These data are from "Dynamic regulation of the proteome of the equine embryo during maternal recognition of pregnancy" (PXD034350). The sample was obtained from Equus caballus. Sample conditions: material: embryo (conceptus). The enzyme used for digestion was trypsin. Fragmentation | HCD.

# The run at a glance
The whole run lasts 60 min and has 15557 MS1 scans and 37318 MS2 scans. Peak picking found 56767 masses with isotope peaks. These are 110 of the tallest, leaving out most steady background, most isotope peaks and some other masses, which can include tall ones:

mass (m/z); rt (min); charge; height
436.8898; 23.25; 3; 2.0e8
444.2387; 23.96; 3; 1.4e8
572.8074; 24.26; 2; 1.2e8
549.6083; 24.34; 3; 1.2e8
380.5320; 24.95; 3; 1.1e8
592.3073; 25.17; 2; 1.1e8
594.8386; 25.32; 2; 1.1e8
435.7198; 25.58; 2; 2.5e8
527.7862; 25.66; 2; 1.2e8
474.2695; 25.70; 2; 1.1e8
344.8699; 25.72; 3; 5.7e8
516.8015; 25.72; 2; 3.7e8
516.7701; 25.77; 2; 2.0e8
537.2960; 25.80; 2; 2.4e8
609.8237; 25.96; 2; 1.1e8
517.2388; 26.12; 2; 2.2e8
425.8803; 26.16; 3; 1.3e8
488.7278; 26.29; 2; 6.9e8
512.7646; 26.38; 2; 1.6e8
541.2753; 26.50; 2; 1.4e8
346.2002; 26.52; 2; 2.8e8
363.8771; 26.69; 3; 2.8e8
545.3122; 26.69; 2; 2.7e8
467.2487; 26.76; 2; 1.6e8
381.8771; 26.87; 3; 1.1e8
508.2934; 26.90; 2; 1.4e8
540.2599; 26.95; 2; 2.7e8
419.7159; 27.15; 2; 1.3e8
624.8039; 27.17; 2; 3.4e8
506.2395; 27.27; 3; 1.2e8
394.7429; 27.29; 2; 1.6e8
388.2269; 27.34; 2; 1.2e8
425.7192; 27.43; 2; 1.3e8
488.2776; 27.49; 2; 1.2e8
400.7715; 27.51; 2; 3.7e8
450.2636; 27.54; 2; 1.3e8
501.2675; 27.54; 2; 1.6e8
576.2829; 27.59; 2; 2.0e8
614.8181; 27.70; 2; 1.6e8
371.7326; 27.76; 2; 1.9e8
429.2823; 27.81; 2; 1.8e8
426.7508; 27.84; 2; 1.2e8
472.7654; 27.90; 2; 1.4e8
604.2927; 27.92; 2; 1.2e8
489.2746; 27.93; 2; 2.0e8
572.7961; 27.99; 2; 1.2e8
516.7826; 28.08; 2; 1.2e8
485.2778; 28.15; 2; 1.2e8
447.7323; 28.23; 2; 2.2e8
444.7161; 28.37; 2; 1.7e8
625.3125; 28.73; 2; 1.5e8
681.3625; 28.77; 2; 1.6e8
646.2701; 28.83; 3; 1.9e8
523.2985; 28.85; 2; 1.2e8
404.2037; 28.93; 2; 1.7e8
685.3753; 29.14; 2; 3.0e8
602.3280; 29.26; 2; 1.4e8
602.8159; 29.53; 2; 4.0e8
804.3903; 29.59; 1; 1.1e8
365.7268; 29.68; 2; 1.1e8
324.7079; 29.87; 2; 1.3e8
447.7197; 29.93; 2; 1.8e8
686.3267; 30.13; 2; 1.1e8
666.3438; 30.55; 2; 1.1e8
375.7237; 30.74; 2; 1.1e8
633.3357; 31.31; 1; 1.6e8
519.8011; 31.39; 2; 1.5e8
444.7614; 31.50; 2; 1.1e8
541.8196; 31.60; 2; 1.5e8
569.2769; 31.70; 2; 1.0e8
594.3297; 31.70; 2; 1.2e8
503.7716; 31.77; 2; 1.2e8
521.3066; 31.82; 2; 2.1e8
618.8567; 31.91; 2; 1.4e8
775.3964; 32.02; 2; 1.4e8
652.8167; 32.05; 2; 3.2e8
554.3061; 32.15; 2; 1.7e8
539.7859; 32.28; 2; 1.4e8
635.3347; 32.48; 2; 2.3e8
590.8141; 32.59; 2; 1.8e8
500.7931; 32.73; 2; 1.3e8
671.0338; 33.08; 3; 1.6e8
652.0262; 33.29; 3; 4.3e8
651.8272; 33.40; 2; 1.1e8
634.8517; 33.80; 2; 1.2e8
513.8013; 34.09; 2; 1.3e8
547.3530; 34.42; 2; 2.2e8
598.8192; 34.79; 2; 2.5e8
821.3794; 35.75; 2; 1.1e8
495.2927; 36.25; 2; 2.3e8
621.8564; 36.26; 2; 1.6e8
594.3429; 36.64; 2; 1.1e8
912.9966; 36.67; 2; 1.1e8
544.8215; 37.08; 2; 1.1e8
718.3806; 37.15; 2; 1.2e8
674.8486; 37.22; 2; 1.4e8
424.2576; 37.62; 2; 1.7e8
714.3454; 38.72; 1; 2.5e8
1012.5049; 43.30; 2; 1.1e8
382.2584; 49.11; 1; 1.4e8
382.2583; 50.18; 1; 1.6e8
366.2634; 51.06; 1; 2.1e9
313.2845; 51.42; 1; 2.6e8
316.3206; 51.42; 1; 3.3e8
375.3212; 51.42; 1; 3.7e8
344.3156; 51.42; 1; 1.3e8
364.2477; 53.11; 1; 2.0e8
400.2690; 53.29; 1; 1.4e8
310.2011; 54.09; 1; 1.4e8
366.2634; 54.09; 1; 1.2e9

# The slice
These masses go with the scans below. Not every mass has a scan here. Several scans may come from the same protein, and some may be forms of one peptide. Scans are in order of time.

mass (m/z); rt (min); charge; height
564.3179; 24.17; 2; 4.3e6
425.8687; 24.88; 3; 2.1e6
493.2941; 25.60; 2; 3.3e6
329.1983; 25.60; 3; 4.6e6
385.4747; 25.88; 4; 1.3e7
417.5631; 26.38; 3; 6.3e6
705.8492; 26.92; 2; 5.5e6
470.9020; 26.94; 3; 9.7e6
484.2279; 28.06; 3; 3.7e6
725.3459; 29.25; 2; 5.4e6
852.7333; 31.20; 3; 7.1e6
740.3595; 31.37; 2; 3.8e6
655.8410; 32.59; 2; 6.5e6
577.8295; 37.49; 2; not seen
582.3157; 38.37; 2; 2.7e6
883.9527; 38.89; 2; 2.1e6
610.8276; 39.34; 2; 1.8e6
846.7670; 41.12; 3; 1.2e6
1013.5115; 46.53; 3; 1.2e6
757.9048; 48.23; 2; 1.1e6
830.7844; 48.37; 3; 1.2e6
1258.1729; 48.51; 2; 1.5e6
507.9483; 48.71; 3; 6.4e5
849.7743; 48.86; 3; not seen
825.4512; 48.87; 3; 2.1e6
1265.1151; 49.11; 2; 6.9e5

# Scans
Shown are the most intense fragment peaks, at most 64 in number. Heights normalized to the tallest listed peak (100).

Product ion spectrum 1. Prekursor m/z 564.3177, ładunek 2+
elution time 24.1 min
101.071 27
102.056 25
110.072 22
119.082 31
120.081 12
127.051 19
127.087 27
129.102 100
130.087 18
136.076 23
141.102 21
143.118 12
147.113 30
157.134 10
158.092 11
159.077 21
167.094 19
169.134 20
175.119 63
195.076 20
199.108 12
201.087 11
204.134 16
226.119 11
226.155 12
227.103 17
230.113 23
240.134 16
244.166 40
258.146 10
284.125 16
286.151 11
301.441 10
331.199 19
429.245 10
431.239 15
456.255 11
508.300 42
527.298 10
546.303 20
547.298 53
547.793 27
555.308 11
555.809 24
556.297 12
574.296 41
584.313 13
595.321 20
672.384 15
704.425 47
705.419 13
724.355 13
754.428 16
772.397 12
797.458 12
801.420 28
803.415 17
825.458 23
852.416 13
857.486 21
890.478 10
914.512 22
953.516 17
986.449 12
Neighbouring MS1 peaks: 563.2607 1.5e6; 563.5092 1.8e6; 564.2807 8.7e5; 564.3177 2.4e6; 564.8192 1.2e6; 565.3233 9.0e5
Peak assignments: 175.119 [y1 +R] | 431.239 [y4 +GAQ] | 672.384 [y6 +QL] | 801.420 [y7 +E] | 914.512 [y8 +L] | 456.255 [b3 +[Carbamidomethyl]-RLE] | 584.313 [b4 +Q] | 754.428 [b6 +LG] | 825.458 [b7 +A] | 953.516 [b8 +Q] | 158.092 [y1-NH3] | 286.151 [y2-NH3] | 527.298 [y5-NH3] | 555.308 [prec-H2O^2] | 555.809 [prec-NH3^2] | 101.071 [imm. Q] | 102.056 [imm. E]
Leading candidate: [Carbamidomethyl]-RLEQLGAQR, probability 75%
From: NADPH--cytochrome P450 reductase (POR, A0A9L0S2P0), if the peptide is right

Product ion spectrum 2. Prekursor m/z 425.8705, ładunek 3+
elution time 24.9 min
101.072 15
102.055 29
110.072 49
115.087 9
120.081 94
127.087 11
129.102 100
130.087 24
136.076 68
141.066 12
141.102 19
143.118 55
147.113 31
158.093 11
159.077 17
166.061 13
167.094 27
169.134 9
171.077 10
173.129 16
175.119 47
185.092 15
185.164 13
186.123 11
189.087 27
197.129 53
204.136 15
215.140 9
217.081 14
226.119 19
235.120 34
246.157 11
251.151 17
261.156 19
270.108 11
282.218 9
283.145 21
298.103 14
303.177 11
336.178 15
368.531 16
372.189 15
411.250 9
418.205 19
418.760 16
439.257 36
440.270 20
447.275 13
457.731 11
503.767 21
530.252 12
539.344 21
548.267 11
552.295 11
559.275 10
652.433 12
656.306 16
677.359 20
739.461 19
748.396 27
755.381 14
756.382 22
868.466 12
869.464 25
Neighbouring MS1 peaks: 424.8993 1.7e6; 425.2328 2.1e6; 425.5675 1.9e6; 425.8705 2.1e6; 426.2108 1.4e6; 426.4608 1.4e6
Peak assignments: 175.119 [y1 +R] | 677.359 [y6] | 748.396 [y7 +A] | 217.081 [b2 +SE] | 158.093 [y1-NH3] | 189.087 [a2] | 102.055 [imm. E] | 120.081 [imm. F] | 136.076 [imm. Y]
Leading candidate: SEFYASEASKR isolated at M+1, probability 40%
From: BAAT/Acyl-CoA thioester hydrolase C-terminal domain-containing protein (A0A3Q2HLK6), if the peptide is right

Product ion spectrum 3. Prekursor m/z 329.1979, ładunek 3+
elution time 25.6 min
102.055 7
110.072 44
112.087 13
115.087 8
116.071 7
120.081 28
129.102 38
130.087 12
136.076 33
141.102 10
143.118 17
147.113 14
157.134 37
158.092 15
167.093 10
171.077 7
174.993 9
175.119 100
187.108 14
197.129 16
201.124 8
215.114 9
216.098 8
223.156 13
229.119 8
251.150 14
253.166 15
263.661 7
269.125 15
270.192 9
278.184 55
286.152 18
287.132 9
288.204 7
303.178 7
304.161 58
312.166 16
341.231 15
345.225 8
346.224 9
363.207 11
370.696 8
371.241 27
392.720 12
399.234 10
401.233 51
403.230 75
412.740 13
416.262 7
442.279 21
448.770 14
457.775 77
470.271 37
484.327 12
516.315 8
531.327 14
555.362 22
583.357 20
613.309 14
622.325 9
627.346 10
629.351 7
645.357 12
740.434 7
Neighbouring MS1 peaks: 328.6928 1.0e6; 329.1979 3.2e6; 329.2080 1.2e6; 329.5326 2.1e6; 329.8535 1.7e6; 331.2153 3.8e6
Peak assignments: 175.119 [y1 +R] | 304.161 [y2 +E] | 403.230 [y3 +V] | 516.315 [y4 +I] | 645.357 [y5 +E] | 401.233 [y6^2 +R] | 457.775 [y7^2 +L] | 341.231 [b3 +ALR] | 470.271 [b4 +E] | 583.357 [b5 +I] | 158.092 [y1-NH3] | 286.152 [y2-H2O] | 287.132 [y2-NH3] | 627.346 [y5-H2O] | 392.720 [y6-NH3^2] | 448.770 [y7-H2O^2] | 157.134 [a2] | 442.279 [a4] | 555.362 [a5] | 201.124 [internal-VE-CO] | 229.119 [internal-VE] | 270.192 [internal-LR] | 399.234 [internal-LRE] | 102.055 [imm. E] | 112.087 [imm. R-NH3]
Leading candidate: ALREIVER, probability 99%
From: Cell cycle associated protein 1 (CAPRIN1, A0A5F5PSJ5)

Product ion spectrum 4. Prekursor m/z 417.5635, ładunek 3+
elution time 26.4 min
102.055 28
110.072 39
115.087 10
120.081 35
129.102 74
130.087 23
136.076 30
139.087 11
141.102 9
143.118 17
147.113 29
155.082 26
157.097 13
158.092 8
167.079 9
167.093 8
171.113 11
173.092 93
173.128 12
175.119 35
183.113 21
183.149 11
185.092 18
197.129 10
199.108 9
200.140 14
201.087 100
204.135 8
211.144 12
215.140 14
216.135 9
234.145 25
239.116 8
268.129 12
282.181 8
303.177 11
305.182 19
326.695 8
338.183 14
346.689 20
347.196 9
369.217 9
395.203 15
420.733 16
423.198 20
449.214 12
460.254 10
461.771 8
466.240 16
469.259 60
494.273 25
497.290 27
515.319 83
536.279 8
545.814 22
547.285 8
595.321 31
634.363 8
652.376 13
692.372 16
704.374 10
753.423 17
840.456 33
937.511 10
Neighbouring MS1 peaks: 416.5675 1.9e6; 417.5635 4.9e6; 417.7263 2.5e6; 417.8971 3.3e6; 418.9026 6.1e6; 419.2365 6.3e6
Peak assignments: 147.113 [y1 +K] | 234.145 [y2 +S] | 305.182 [y3 +A] | 515.319 [y5 +PL] | 652.376 [y6 +H] | 326.695 [y6^2] | 753.423 [y7 +T] | 840.456 [y8 +S] | 420.733 [y8^2] | 937.511 [y9 +P] | 469.259 [y9^2] | 201.087 [b2 +AE] | 129.102 [y1-H2O] | 130.087 [y1-NH3] | 216.135 [y2-H2O] | 634.363 [y6-H2O] | 460.254 [y9-H2O^2] | 173.092 [a2] | 157.097 [internal-PS-CO] | 183.149 [internal-LP-CO] | 185.092 [internal-PS] | 211.144 [internal-LP] | 239.116 [internal-TH] | 282.181 [internal-PLA] | 423.198 [internal-PSTH] | 102.055 [imm. E] | 110.072 [imm. H]
Leading candidate: AELPSTHPLASK, probability 99%
From: Uridine 5'-monophosphate synthase (UMPS, A0A9L0R509)

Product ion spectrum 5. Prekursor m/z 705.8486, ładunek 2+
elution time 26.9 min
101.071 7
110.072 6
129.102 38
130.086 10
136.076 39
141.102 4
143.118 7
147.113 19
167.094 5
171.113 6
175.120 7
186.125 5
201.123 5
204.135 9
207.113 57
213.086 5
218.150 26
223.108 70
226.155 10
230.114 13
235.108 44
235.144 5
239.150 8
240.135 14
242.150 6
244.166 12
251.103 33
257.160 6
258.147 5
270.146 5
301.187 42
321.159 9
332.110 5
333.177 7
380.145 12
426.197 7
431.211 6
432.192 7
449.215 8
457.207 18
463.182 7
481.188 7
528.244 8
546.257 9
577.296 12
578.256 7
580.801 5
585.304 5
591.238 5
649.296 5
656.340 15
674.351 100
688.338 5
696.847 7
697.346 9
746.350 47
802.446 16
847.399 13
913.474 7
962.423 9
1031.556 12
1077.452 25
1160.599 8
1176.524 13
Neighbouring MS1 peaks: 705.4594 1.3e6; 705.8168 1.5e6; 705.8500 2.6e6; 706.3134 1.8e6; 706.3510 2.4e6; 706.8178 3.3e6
Peak assignments: 147.113 [y1 +K] | 218.150 [y2 +A] | 333.177 [y3 +D] | 577.296 [y5 +PF] | 674.351 [y6 +P] | 802.446 [y7 +K] | 1031.556 [y9 +TQ] | 1160.599 [y10 +E] | 580.801 [y10^2] | 251.103 [b2 +SY] | 380.145 [b3 +E] | 481.188 [b4 +T] | 129.102 [y1-H2O] | 130.086 [y1-NH3] | 201.123 [y2-NH3] | 656.340 [y6-H2O] | 913.474 [y8-NH3] | 463.182 [b4-H2O] | 591.238 [b5-H2O] | 1176.524 [b10-NH3] | 223.108 [a2] | 696.847 [prec-H2O^2] | 226.155 [internal-KP] | 230.114 [internal-TQ] | 257.160 [internal-QK] | 457.207 [internal-PPFD] | 528.244 [internal-PPFDA] | 101.071 [imm. Q] | 136.076 [imm. Y] | 697.346 [prec-H2O^2 M+1]
Leading candidate: SYETQKPPFDAK, probability 99%
From: NADPH--cytochrome P450 reductase (POR, A0A9L0S2P0)

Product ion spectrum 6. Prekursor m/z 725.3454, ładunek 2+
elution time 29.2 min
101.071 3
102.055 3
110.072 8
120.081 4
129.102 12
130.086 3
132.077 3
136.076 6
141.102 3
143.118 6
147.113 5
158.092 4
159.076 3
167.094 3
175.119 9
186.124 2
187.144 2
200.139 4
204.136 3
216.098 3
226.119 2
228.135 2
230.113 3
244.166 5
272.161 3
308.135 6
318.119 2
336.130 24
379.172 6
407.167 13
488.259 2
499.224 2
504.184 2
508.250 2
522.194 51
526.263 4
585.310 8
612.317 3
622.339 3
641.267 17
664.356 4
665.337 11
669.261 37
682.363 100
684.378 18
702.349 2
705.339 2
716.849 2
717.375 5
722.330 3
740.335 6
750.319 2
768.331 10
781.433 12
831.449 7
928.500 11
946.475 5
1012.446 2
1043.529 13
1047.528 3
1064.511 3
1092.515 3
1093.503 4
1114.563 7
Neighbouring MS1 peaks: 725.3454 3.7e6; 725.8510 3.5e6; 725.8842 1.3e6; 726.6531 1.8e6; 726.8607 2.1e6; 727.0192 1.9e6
Peak assignments: 175.119 [y1 +R] | 684.378 [y6] | 831.449 [y7 +F] | 946.475 [y8 +D] | 1047.528 [y9 +T] | 158.092 [y1-NH3] | 102.055 [a1] | 159.076 [a2] | 101.071 [imm. Q] | 120.081 [imm. F]
Leading candidate: EGTNTDFPQNAVR isolated at M+1, probability 70%
From: Thioredoxin-related transmembrane protein 1 (TMX1, A0A9L0T937), if the peptide is right

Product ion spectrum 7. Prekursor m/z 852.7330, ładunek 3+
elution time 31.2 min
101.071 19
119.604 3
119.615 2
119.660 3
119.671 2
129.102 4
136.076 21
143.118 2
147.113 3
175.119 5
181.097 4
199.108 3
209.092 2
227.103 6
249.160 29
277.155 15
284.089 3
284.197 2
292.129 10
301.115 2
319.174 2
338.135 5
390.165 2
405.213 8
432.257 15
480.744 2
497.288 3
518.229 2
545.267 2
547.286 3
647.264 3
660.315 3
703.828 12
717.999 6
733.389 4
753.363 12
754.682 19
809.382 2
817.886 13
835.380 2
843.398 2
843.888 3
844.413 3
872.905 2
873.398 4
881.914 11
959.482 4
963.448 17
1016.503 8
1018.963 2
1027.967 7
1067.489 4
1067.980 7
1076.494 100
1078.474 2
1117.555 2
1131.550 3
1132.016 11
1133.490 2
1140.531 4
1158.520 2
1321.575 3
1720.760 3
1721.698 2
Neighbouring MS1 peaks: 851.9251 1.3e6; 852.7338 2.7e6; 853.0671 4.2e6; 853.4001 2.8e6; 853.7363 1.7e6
Peak assignments: 175.119 [y1 +R] | 319.174 [y3 +SG] | 432.257 [y4 +I] | 547.286 [y5 +D] | 480.744 [y8^2 +QRE] | 545.267 [y9^2 +E] | 660.315 [y11^2 +TE] | 703.828 [y12^2 +S] | 753.363 [y13^2 +V] | 817.886 [y14^2 +E] | 881.914 [y15^2 +Q] | 963.448 [y16^2 +Y] | 1027.967 [y17^2 +E] | 1076.494 [y18^2 +P] | 717.999 [y18^3] | 1140.531 [y19^2 +Q] | 277.155 [b2 +LY] | 405.213 [b3 +Q] | 872.905 [y15-H2O^2] | 873.398 [y15-NH3^2] | 1018.963 [y17-H2O^2] | 1067.489 [y18-H2O^2] | 1067.980 [y18-NH3^2] | 1132.016 [y19-NH3^2] | 249.160 [a2] | 199.108 [internal-PE-CO] | 209.092 [internal-PE-H2O] | 227.103 [internal-PE] | 292.129 [internal-YQ] | 390.165 [internal-PEY] | 647.264 [internal-PEYQE] | 101.071 [imm. Q] | 136.076 [imm. Y]
Leading candidate: LYQPEYQEVSTEEQREDISGR, probability 99%
From: Hypoxia up-regulated protein 1 (HYOU1, A0A9L0R567)

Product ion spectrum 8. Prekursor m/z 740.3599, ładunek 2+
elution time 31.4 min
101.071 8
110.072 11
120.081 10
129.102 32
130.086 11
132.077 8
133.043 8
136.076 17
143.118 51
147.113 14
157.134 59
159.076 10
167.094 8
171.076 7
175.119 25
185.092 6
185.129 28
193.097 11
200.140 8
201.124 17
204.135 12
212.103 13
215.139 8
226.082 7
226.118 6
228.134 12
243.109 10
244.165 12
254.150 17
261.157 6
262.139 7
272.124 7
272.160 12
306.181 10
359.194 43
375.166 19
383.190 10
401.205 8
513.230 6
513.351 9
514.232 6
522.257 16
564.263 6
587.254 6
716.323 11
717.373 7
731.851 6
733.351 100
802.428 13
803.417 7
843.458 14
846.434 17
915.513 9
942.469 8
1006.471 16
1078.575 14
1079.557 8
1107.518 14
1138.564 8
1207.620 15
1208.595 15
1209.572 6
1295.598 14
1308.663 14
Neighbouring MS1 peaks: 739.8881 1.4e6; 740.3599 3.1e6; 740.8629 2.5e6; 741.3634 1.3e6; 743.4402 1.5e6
Peak assignments: 147.113 [y1 +K] | 262.139 [y2 +D] | 359.194 [y3 +P] | 522.257 [y4 +Y] | 733.351 [y6 +PN] | 846.434 [y7 +I] | 1006.471 [y8 +C[Carbamidomethyl]] | 1107.518 [y9 +T] | 1295.598 [y11 +ST] | 185.129 [b2 +AI] | 272.160 [b3 +S] | 129.102 [y1-H2O] | 130.086 [y1-NH3] | 716.323 [y6-NH3] | 254.150 [b3-H2O] | 157.134 [a2] | 244.165 [a3] | 731.851 [prec-NH3^2] | 201.124 [internal-IS] | 212.103 [internal-PN] | 375.166 [internal-PNY] | 133.043 [imm. C(cam)] | 136.076 [imm. Y]
Leading candidate: AISTTC[Carbamidomethyl]IPNYPDK, probability 99%
From: Phosducin-like protein 3 (PDCL3, A0A3Q2GUB0)

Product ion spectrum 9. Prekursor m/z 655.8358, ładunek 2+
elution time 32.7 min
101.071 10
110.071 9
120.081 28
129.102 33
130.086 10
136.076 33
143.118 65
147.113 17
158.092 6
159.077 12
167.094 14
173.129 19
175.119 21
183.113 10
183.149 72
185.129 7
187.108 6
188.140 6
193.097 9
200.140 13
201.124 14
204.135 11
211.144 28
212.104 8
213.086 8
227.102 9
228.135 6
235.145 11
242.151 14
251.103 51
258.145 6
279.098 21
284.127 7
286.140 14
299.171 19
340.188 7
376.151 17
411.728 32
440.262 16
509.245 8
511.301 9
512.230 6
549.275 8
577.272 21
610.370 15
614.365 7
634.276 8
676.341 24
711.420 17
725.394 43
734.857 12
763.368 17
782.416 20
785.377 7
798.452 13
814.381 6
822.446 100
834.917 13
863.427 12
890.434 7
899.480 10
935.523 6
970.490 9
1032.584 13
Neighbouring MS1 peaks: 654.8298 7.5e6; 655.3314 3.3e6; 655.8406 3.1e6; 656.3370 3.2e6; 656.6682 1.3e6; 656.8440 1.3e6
Peak assignments: 147.113 [y1 +K] | 440.262 [y3 +H[Carbamidomethyl]V] | 511.301 [y4 +A] | 610.370 [y5 +V] | 725.394 [y6 +D] | 822.446 [y7 +P] | 411.728 [y7^2] | 935.523 [y8 +L] | 1032.584 [y9 +P] | 279.098 [b2 +DY] | 376.151 [b3 +P] | 129.102 [y1-H2O] | 130.086 [y1-NH3] | 251.103 [a2] | 286.140 [internal-DVA] | 577.272 [internal-PDVAH[Carbamidomethyl]] | 676.341 [internal-PDVAH[Carbamidomethyl]V] | 110.071 [imm. H] | 136.076 [imm. Y]
Leading candidate: DYPLPDVAH[Carbamidomethyl]VK, probability 40%
From: Cytochrome c oxidase subunit 4 isoform 1, mitochondrial (COX4I1, F6ZKC8), if the peptide is right

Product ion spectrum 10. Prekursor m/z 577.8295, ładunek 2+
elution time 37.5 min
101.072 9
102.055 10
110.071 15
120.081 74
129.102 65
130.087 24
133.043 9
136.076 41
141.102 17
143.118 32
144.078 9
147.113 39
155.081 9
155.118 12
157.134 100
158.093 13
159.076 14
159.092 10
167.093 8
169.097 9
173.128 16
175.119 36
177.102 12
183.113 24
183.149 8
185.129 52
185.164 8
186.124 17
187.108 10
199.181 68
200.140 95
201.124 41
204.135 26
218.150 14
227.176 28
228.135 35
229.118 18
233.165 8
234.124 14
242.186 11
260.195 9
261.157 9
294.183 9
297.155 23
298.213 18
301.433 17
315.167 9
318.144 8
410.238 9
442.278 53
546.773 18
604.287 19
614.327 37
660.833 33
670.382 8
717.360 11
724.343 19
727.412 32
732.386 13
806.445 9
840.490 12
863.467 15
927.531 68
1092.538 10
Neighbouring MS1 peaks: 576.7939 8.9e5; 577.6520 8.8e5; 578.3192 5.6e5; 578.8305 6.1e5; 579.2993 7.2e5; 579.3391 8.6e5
Peak assignments: 175.119 [y1 +R] | 442.278 [y4 +GPL] | 614.327 [y6 +GD] | 727.412 [y7 +L] | 840.490 [y8 +L] | 927.531 [y9 +S] | 228.135 [b2 +NI] | 315.167 [b3 +S] | 158.093 [y1-NH3] | 297.155 [b3-H2O] | 410.238 [b4-H2O] | 200.140 [a2]
Leading candidate: NISLLGDGPLR, probability 99%
From: Proline-, glutamic acid- and leucine-rich protein 1 (PELP1, A0A5F5PZG7)

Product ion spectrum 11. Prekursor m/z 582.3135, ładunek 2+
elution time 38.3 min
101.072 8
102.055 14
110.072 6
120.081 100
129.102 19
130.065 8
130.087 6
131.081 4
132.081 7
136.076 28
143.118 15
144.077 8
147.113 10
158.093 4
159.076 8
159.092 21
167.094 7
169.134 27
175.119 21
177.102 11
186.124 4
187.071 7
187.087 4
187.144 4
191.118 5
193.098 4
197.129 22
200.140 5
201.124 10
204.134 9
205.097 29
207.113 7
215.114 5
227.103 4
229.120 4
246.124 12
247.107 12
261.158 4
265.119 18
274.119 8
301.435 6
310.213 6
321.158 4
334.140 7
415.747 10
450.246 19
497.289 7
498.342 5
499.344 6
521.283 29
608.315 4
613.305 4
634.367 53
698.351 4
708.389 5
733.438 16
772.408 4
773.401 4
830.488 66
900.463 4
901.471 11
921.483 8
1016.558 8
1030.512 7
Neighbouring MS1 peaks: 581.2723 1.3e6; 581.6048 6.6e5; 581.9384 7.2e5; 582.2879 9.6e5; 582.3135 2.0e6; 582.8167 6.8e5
Peak assignments: 175.119 [y1 +R] | 450.246 [y4 +GFA] | 521.283 [y5 +A] | 634.367 [y6 +L] | 733.438 [y7 +V] | 830.488 [y8 +P] | 415.747 [y8^2] | 1016.558 [y10 +GE] | 205.097 [b2 +FG] | 334.140 [b3 +E] | 158.093 [y1-NH3] | 187.087 [b2-H2O] | 900.463 [b9-H2O] | 177.102 [a2] | 159.076 [internal-GE-CO] | 169.134 [internal-PV-CO] | 187.071 [internal-GE] | 197.129 [internal-PV] | 227.103 [internal-EP] | 310.213 [internal-PVL] | 102.055 [imm. E] | 120.081 [imm. F]
Leading candidate: FGEPVLAGFAR, probability 99%
From: Phosphoribosylformylglycinamidine synthase (PFAS, F7DW21)

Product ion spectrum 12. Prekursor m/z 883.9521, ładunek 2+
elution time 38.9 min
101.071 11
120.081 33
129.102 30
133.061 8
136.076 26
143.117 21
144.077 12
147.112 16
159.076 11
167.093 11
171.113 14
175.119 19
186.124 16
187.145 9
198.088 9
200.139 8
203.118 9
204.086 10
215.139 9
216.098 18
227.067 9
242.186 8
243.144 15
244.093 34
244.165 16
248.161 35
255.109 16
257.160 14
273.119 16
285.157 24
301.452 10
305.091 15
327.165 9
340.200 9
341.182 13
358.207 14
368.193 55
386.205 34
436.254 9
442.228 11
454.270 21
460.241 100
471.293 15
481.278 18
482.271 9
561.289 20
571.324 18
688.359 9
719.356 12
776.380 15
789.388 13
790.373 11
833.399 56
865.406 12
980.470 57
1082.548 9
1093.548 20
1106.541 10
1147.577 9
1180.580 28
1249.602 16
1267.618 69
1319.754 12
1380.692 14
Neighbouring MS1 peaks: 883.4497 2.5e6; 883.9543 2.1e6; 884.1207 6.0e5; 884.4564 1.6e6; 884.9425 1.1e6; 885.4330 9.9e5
Peak assignments: 147.112 [y1 +K] | 248.161 [y2 +T] | 460.241 [y4 +PD] | 561.289 [y5 +T] | 719.356 [y7 +GT] | 776.380 [y8 +G] | 833.399 [y9 +G] | 980.470 [y10 +F] | 1093.548 [y11 +L] | 1180.580 [y12 +S] | 1267.618 [y13 +S] | 1380.692 [y14 +I] | 171.113 [b2 +LG] | 285.157 [b3 +N] | 386.205 [b4 +T] | 129.102 [y1-H2O] | 442.228 [y4-H2O] | 1249.602 [y13-H2O] | 789.388 [y16-H2O^2] | 368.193 [b4-H2O] | 481.278 [b5-H2O] | 143.117 [a2] | 257.160 [a3] | 358.207 [a4] | 159.076 [internal-GT] | 187.145 [internal-TI-CO] | 198.088 [internal-NT-H2O] | 215.139 [internal-TI] | 216.098 [internal-NT] | 255.109 [internal-GNT-H2O] | 273.119 [internal-GNT] | 120.081 [imm. F]
Leading candidate: LGNTISSLFGGGTTPDTK isolated at M+1, probability 99%
From: Hypoxia up-regulated protein 1 (HYOU1, A0A9L0R567)

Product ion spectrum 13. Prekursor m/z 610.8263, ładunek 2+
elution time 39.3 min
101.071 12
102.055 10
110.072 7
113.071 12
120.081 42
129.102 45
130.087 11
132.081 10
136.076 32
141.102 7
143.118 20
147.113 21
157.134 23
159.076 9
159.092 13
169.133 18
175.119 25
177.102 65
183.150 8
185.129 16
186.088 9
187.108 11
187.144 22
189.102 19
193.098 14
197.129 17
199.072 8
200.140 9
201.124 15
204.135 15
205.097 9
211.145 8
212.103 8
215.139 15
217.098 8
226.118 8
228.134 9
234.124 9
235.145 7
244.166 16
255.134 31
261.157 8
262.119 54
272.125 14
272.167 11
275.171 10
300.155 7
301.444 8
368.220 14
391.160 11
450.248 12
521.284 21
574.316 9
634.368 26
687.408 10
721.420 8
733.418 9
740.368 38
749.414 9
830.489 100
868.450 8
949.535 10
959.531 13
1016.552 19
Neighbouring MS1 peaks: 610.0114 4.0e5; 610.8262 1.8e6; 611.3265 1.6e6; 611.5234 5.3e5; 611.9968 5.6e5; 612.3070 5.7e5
Compared with scan 11, this peptide measures about 57.03 Da heavier. Recurring here: that scan's y1, y4, y5, y6, y8 and y10. Moved by the same mass: that scan's b2 to 262.119, b3 to 391.160.
Peak assignments: 175.119 [y1 +R] | 450.248 [y4 +GFA] | 521.284 [y5 +A] | 634.368 [y6 +L] | 830.489 [y8 +PV] | 959.531 [y9 +E] | 1016.552 [y10 +G] | 205.097 [b1 +[Carbamidomethyl]-F] | 262.119 [b2 +G] | 391.160 [b3 +E] | 177.102 [a1] | 234.124 [a2] | 102.055 [imm. E] | 120.081 [imm. F]
Leading candidate: [Carbamidomethyl]-FGEPVLAGFAR, probability 85%
From: Phosphoribosylformylglycinamidine synthase (PFAS, F7DW21)

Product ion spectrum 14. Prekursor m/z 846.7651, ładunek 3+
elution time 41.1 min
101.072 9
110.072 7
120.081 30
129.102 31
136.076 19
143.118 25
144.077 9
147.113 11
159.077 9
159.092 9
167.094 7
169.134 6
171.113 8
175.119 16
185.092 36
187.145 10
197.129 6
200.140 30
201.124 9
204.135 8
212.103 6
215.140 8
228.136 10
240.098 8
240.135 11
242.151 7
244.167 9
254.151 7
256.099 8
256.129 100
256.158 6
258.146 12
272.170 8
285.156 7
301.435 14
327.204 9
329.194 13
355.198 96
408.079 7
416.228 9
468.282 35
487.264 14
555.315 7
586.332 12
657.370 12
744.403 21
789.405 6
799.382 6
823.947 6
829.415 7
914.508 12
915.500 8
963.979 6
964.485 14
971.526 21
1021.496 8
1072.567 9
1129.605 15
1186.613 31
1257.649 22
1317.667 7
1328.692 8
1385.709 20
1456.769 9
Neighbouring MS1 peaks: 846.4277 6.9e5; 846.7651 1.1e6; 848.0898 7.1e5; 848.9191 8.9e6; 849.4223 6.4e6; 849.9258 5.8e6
Peak assignments: 175.119 [y1 +R] | 272.170 [y2 +P] | 329.194 [y3 +G] | 416.228 [y4 +S] | 487.264 [y5 +A] | 586.332 [y6 +V] | 657.370 [y7 +A] | 744.403 [y8 +S] | 914.508 [y10 +GL] | 971.526 [y11 +G] | 1072.567 [y12 +T] | 1129.605 [y13 +G] | 1186.613 [y14 +G] | 1257.649 [y15 +A] | 1328.692 [y16 +A] | 1385.709 [y17 +G] | 1456.769 [y18 +A] | 963.979 [y24^2] | 185.092 [b2 +[Acetyl]-AA] | 256.129 [b3 +A] | 355.198 [b4 +V] | 468.282 [b5 +L] | 555.315 [b6 +S] | 285.156 [y6-NH3^2] | 228.136 [a3] | 327.204 [a4] | 143.118 [internal-AV-CO] | 159.077 [internal-SA] | 171.113 [internal-AV] | 201.124 [internal-LS] | 240.135 [internal-LSG-H2O] | 242.151 [internal-AAV] | 258.146 [internal-LSG] | 964.485 [y24^2 M+1]
Leading candidate: [Acetyl]-AAAVLSGPSAGSAAGAAGGTGGLSAVASGPR, probability 99%
From: Proline-, glutamic acid- and leucine-rich protein 1 (PELP1, A0A5F5PZG7)

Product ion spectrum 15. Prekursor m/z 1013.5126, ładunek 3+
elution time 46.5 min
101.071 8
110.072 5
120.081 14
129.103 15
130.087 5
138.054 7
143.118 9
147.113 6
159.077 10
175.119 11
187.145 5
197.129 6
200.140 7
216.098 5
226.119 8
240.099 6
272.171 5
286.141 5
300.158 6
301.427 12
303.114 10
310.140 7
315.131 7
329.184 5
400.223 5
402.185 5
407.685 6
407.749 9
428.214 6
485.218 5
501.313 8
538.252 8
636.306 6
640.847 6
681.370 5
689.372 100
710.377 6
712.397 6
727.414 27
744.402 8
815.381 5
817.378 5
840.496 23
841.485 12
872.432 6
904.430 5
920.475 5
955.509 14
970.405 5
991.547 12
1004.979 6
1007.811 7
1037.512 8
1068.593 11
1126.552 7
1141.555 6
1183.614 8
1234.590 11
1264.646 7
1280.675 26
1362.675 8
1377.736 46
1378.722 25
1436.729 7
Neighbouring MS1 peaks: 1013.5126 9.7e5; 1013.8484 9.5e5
Peak assignments: 175.119 [y1 +R] | 501.313 [y4 +NLV] | 727.414 [y6 +PE] | 840.496 [y7 +L] | 955.509 [y8 +D] | 1068.593 [y9 +L] | 1183.614 [y10 +D] | 1280.675 [y11 +P] | 640.847 [y11^2] | 1377.736 [y12 +P] | 689.372 [y12^2] | 329.184 [b4] | 400.223 [b5 +A] | 712.397 [b8 +LAQ] | 872.432 [b9 +C[Carbamidomethyl]] | 1234.590 [b12 +FSQ] | 710.377 [y6-NH3] | 744.402 [y13-H2O^2] | 143.118 [a2] | 200.140 [a3] | 159.077 [internal-GT] | 216.098 [internal-SQ] | 226.119 [internal-QP] | 300.158 [internal-IGE] | 310.140 [internal-PPD] | 315.131 [internal-GEQ] | 428.214 [internal-QIGE] | 538.252 [internal-PPDLD] | 101.071 [imm. Q] | 120.081 [imm. F]
Leading candidate: LGGTALAQC[Carbamidomethyl]FSQIGEQPPDLDLPENLVR, probability 99%
From: Phosphoribosylformylglycinamidine synthase (PFAS, F7DW21)

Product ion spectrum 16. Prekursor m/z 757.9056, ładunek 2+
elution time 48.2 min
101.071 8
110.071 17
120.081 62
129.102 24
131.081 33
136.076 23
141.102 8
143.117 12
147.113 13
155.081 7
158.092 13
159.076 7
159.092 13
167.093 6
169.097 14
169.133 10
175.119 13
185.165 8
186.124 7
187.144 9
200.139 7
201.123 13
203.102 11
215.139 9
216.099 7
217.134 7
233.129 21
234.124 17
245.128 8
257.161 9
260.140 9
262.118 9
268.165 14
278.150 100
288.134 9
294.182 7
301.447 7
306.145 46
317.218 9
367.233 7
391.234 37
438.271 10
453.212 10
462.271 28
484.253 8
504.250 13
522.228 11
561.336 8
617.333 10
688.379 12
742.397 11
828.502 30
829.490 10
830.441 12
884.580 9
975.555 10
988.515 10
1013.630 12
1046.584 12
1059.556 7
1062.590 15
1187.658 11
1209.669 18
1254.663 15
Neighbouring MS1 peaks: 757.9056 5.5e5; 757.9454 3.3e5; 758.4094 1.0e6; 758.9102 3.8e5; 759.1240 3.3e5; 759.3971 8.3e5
Peak assignments: 147.113 [y1 +K] | 294.182 [y2 +F] | 391.234 [y3 +P] | 462.271 [y4 +A] | 561.336 [y5 +V] | 828.502 [y8 +PAV] | 975.555 [y9 +F] | 1062.590 [y10 +S] | 1209.669 [y11 +F] | 159.076 [b1 +[Carbamidomethyl]-T] | 306.145 [b2 +F] | 453.212 [b3 +F] | 129.102 [y1-H2O] | 288.134 [b2-H2O] | 522.228 [b4-H2O] | 131.081 [a1] | 278.150 [a2] | 141.102 [internal-PA-CO] | 169.097 [internal-PA] | 217.134 [internal-FP-CO] | 245.128 [internal-FP] | 268.165 [internal-PAV] | 367.233 [internal-PAVV] | 438.271 [internal-PAVVA] | 120.081 [imm. F]
Leading candidate: [Carbamidomethyl]-TFFSFPAVVAPFK, probability 85%
From: Glycine--tRNA ligase (GARS1, F7CMB4)

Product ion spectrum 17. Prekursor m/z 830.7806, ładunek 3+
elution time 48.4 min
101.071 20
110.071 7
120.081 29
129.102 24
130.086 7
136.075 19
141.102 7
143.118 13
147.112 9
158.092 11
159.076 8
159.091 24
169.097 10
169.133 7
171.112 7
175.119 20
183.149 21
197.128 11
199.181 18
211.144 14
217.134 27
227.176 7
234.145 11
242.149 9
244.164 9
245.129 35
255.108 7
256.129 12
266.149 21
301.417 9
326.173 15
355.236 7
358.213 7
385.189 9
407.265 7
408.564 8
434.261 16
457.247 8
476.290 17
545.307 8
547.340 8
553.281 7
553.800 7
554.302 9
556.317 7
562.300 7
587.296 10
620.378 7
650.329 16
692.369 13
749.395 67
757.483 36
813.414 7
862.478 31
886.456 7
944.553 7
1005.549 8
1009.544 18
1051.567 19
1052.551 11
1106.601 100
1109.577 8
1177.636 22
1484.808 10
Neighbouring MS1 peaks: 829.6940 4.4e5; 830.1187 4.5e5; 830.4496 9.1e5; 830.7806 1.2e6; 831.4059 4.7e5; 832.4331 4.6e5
Peak assignments: 175.119 [y1 +R] | 545.307 [y4 +IQE] | 692.369 [y5 +F] | 749.395 [y6 +G] | 862.478 [y7 +I] | 1009.544 [y8 +F] | 1106.601 [y9 +P] | 553.800 [y9^2] | 1177.636 [y10 +A] | 158.092 [y1-NH3] | 256.129 [b3-H2O] | 242.149 [internal-GIA] | 358.213 [internal-PFI] | 457.247 [internal-PVIM[Oxidation]] | 556.317 [internal-PVIM[Oxidation]V] | 562.300 [internal-PFIGF] | 101.071 [imm. Q] | 120.081 [imm. F] | 554.302 [y9^2 M+1]
Leading candidate: ATTPVIM[Oxidation]VGPGTGIAPFIGFIQER isolated at M+2, probability 90%
From: NADPH--cytochrome P450 reductase (POR, A0A9L0S2P0)

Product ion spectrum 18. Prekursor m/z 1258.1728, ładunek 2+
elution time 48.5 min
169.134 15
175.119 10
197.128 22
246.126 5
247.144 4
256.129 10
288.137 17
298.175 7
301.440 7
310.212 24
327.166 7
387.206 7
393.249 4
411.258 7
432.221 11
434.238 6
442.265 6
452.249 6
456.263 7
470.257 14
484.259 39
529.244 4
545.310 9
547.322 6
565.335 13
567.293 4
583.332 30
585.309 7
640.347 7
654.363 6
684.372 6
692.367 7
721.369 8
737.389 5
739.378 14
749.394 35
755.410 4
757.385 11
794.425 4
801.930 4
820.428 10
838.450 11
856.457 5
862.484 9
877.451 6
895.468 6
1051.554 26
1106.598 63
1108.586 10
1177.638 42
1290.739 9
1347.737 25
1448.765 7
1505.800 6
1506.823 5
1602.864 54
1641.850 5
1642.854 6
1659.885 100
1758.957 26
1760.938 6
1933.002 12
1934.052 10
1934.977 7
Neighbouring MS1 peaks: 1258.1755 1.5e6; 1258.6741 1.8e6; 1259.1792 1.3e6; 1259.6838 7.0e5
Peak assignments: -
Leading candidate: no reliable match

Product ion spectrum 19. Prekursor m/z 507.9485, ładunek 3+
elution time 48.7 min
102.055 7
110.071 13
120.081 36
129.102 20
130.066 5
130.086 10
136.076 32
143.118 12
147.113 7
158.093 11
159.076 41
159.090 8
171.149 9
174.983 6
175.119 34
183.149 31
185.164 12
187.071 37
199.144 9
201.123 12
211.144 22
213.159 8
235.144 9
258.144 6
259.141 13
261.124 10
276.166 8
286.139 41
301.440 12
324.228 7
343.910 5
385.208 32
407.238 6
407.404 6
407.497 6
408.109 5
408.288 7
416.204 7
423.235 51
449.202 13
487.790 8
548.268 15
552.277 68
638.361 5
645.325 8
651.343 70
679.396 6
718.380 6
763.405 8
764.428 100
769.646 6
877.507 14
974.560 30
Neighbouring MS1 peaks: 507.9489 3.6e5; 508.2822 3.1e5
Peak assignments: 175.119 [y1 +R] | 276.166 [y2 +T] | 423.235 [y3 +F] | 552.277 [y4 +E] | 651.343 [y5 +V] | 764.428 [y6 +L] | 877.507 [y7 +I] | 974.560 [y8 +P] | 487.790 [y8^2] | 187.071 [b2 +DA] | 286.139 [b3 +V] | 385.208 [b4 +V] | 548.268 [b5 +Y] | 645.325 [b6 +P] | 158.093 [y1-NH3] | 259.141 [y2-NH3] | 159.076 [a2] | 258.144 [a3] | 171.149 [internal-VV-CO] | 183.149 [internal-PI-CO] | 185.164 [internal-LV-CO] | 199.144 [internal-VV] | 211.144 [internal-PI] | 213.159 [internal-LV] | 261.124 [internal-YP] | 324.228 [internal-PIL] | 102.055 [imm. E] | 120.081 [imm. F] | 136.076 [imm. Y]
Leading candidate: DAVVYPILVEFTR, probability 99%
From: Hypoxia up-regulated protein 1 (HYOU1, A0A9L0R567)

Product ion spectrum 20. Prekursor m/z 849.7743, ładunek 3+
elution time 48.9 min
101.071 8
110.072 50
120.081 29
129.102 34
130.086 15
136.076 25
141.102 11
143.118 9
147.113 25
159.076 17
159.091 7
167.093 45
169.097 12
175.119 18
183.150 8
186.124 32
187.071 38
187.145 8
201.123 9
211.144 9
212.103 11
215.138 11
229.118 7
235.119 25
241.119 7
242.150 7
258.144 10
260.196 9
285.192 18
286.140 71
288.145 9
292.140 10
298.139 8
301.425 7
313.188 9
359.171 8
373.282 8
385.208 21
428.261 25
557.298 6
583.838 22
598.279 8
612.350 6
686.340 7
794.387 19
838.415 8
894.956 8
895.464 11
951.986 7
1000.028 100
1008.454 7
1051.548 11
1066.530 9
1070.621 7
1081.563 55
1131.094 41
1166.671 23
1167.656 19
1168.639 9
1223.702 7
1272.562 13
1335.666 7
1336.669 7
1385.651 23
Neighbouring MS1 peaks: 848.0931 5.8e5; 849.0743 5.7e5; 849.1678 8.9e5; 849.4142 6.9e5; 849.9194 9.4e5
Peak assignments: 175.119 [y1 +R] | 428.261 [y4 +PGV] | 557.298 [y5 +E] | 686.340 [y6 +E] | 838.415 [y14^2] | 894.956 [y15^2 +L] | 1000.028 [y17^2 +PI] | 1081.563 [y18^2 +Y] | 1131.094 [y19^2 +V] | 187.071 [b2 +DA] | 286.140 [b3 +V] | 385.208 [b4 +V] | 159.076 [a2] | 258.144 [a3] | 183.150 [internal-PI-CO] | 201.123 [internal-VE-CO] | 211.144 [internal-PI] | 229.118 [internal-VE] | 120.081 [imm. F] | 136.076 [imm. Y] | 895.464 [y15^2 M+1]
Leading candidate: DAVVYPILVEFTREVEEEPGVR isolated at M+1, probability 90%
From: Hypoxia up-regulated protein 1 (HYOU1, A0A9L0R567)

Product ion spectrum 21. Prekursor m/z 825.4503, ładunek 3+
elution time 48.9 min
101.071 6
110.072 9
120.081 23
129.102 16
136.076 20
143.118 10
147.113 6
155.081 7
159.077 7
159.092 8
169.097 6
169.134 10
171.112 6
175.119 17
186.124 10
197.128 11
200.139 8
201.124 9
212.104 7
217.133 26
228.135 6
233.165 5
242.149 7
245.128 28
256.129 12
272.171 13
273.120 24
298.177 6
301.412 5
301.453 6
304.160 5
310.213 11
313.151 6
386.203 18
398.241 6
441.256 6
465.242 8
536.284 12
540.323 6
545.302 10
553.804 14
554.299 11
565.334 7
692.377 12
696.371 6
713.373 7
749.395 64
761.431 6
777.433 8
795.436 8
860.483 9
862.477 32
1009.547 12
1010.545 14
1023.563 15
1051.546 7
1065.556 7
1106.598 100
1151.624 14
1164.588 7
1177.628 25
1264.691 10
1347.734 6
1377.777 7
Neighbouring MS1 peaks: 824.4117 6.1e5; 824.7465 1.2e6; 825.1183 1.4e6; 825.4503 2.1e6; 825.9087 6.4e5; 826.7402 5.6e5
Peak assignments: 175.119 [y1 +R] | 304.160 [y2 +E] | 545.302 [y4 +IQ] | 692.377 [y5 +F] | 749.395 [y6 +G] | 862.477 [y7 +I] | 1009.547 [y8 +F] | 1106.598 [y9 +P] | 553.804 [y9^2] | 1177.628 [y10 +A] | 1347.734 [y12 +GI] | 155.081 [b2-H2O] | 256.129 [b3-H2O] | 565.334 [b6-H2O] | 696.371 [b7-H2O] | 795.436 [b8-H2O] | 143.118 [internal-GI-CO] | 159.077 [internal-GT] | 169.097 [internal-AP] | 169.134 [internal-PV-CO] | 171.112 [internal-GI] | 197.128 [internal-PV] | 212.104 [internal-GPG] | 217.133 [internal-PF-CO] | 242.149 [internal-IQ] | 245.128 [internal-PF] | 298.177 [internal-TPV] | 310.213 [internal-PVI] | 313.151 [internal-GPGT] | 540.323 [internal-PVIMV] | 101.071 [imm. Q] | 120.081 [imm. F] | 1010.545 [y8 M+1]
Leading candidate: ATTPVIMVGPGTGIAPFIGFIQER isolated at M+2, probability 90%
From: NADPH--cytochrome P450 reductase (POR, A0A9L0S2P0)

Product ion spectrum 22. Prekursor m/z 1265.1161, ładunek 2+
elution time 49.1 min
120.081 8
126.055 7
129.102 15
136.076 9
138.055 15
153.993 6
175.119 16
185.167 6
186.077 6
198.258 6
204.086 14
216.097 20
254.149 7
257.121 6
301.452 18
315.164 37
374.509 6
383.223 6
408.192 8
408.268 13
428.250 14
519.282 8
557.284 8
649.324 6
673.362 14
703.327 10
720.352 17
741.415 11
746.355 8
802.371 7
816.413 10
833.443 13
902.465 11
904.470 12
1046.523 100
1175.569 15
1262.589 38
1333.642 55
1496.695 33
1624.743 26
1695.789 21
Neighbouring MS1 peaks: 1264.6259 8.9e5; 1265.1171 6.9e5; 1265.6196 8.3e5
Peak assignments: 175.119 [y1 +R] | 673.362 [y5] | 1046.523 [y8 +PFE] | 1175.569 [y9 +E] | 1262.589 [y10 +S] | 1333.642 [y11 +A] | 1496.695 [y12 +Y] | 1624.743 [y13 +Q] | 1695.789 [y14 +A] | 216.097 [b2 +TN] | 315.164 [b3 +V] | 428.250 [b4 +L] | 720.352 [b6 +YE] | 833.443 [b7 +L] | 904.470 [b8 +A] | 703.327 [b6-NH3] | 816.413 [b7-NH3] | 519.282 [internal-LYEL] | 120.081 [imm. F] | 136.076 [imm. Y]
Leading candidate: TNVLYELAQYASEPFEQEQLR isolated at M+1, probability 99%
From: NADPH--cytochrome P450 reductase (POR, A0A9L0S2P0)

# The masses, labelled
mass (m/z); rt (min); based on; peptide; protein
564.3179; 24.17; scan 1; [Carbamidomethyl]-RLEQLGAQR (uncertain); POR, if the peptide is right
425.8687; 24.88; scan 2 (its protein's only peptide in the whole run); SEFYASEASKR isolated at M+1 (only a guess); BAAT/Acyl-CoA thioester hydrolase C-terminal domain-containing protein (A0A3Q2HLK6), if the peptide is right (rests on one peptide)
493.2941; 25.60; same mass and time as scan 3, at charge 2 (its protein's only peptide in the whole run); ALREIVER; CAPRIN1 (rests on one peptide)
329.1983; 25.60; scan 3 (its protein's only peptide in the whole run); ALREIVER; CAPRIN1 (rests on one peptide)
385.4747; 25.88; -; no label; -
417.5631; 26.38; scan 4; AELPSTHPLASK; UMPS
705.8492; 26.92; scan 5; SYETQKPPFDAK; POR
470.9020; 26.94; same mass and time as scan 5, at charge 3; SYETQKPPFDAK; POR
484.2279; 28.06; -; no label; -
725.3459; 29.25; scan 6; EGTNTDFPQNAVR isolated at M+1 (uncertain); TMX1, if the peptide is right
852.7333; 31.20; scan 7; LYQPEYQEVSTEEQREDISGR; HYOU1
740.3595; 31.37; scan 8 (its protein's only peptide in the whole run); AISTTC[Carbamidomethyl]IPNYPDK; PDCL3 (rests on one peptide)
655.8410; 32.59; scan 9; DYPLPDVAH[Carbamidomethyl]VK (only a guess); COX4I1, if the peptide is right
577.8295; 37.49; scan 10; NISLLGDGPLR; PELP1
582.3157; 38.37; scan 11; FGEPVLAGFAR; PFAS
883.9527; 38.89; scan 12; LGNTISSLFGGGTTPDTK isolated at M+1; HYOU1
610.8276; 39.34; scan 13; [Carbamidomethyl]-FGEPVLAGFAR; PFAS
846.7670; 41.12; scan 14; [Acetyl]-AAAVLSGPSAGSAAGAAGGTGGLSAVASGPR; PELP1
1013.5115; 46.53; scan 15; LGGTALAQC[Carbamidomethyl]FSQIGEQPPDLDLPENLVR; PFAS
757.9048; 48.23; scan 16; [Carbamidomethyl]-TFFSFPAVVAPFK; GARS1
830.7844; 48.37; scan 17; ATTPVIM[Oxidation]VGPGTGIAPFIGFIQER isolated at M+2; POR
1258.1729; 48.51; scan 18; no label; -
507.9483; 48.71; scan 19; DAVVYPILVEFTR; HYOU1
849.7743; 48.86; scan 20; DAVVYPILVEFTREVEEEPGVR isolated at M+1; HYOU1
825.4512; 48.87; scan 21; ATTPVIMVGPGTGIAPFIGFIQER isolated at M+2; POR
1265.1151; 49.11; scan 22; TNVLYELAQYASEPFEQEQLR isolated at M+1; POR

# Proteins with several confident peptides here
- Scans 5, 17, 21 and 22: 3 peptides of NADPH--cytochrome P450 reductase (POR, A0A9L0S2P0). These scans cover residues 327-338, 442-462 and 583-606 of its 737 residues. Scan 1 may belong here too.
- Scans 7, 12, 19 and 20: 4 peptides of Hypoxia up-regulated protein 1 (HYOU1, A0A9L0R567). These scans cover residues 448-469, 586-603 and 763-783 of its 1007 residues.
- Scans 10 and 14: 2 peptides of Proline-, glutamic acid- and leucine-rich protein 1 (PELP1, A0A5F5PZG7). These scans cover residues 2-32 and 356-366 of its 1136 residues.
- Scans 11, 13 and 15: 2 peptides of Phosphoribosylformylglycinamidine synthase (PFAS, F7DW21). These scans cover residues 453-463 and 919-946 of its 1394 residues.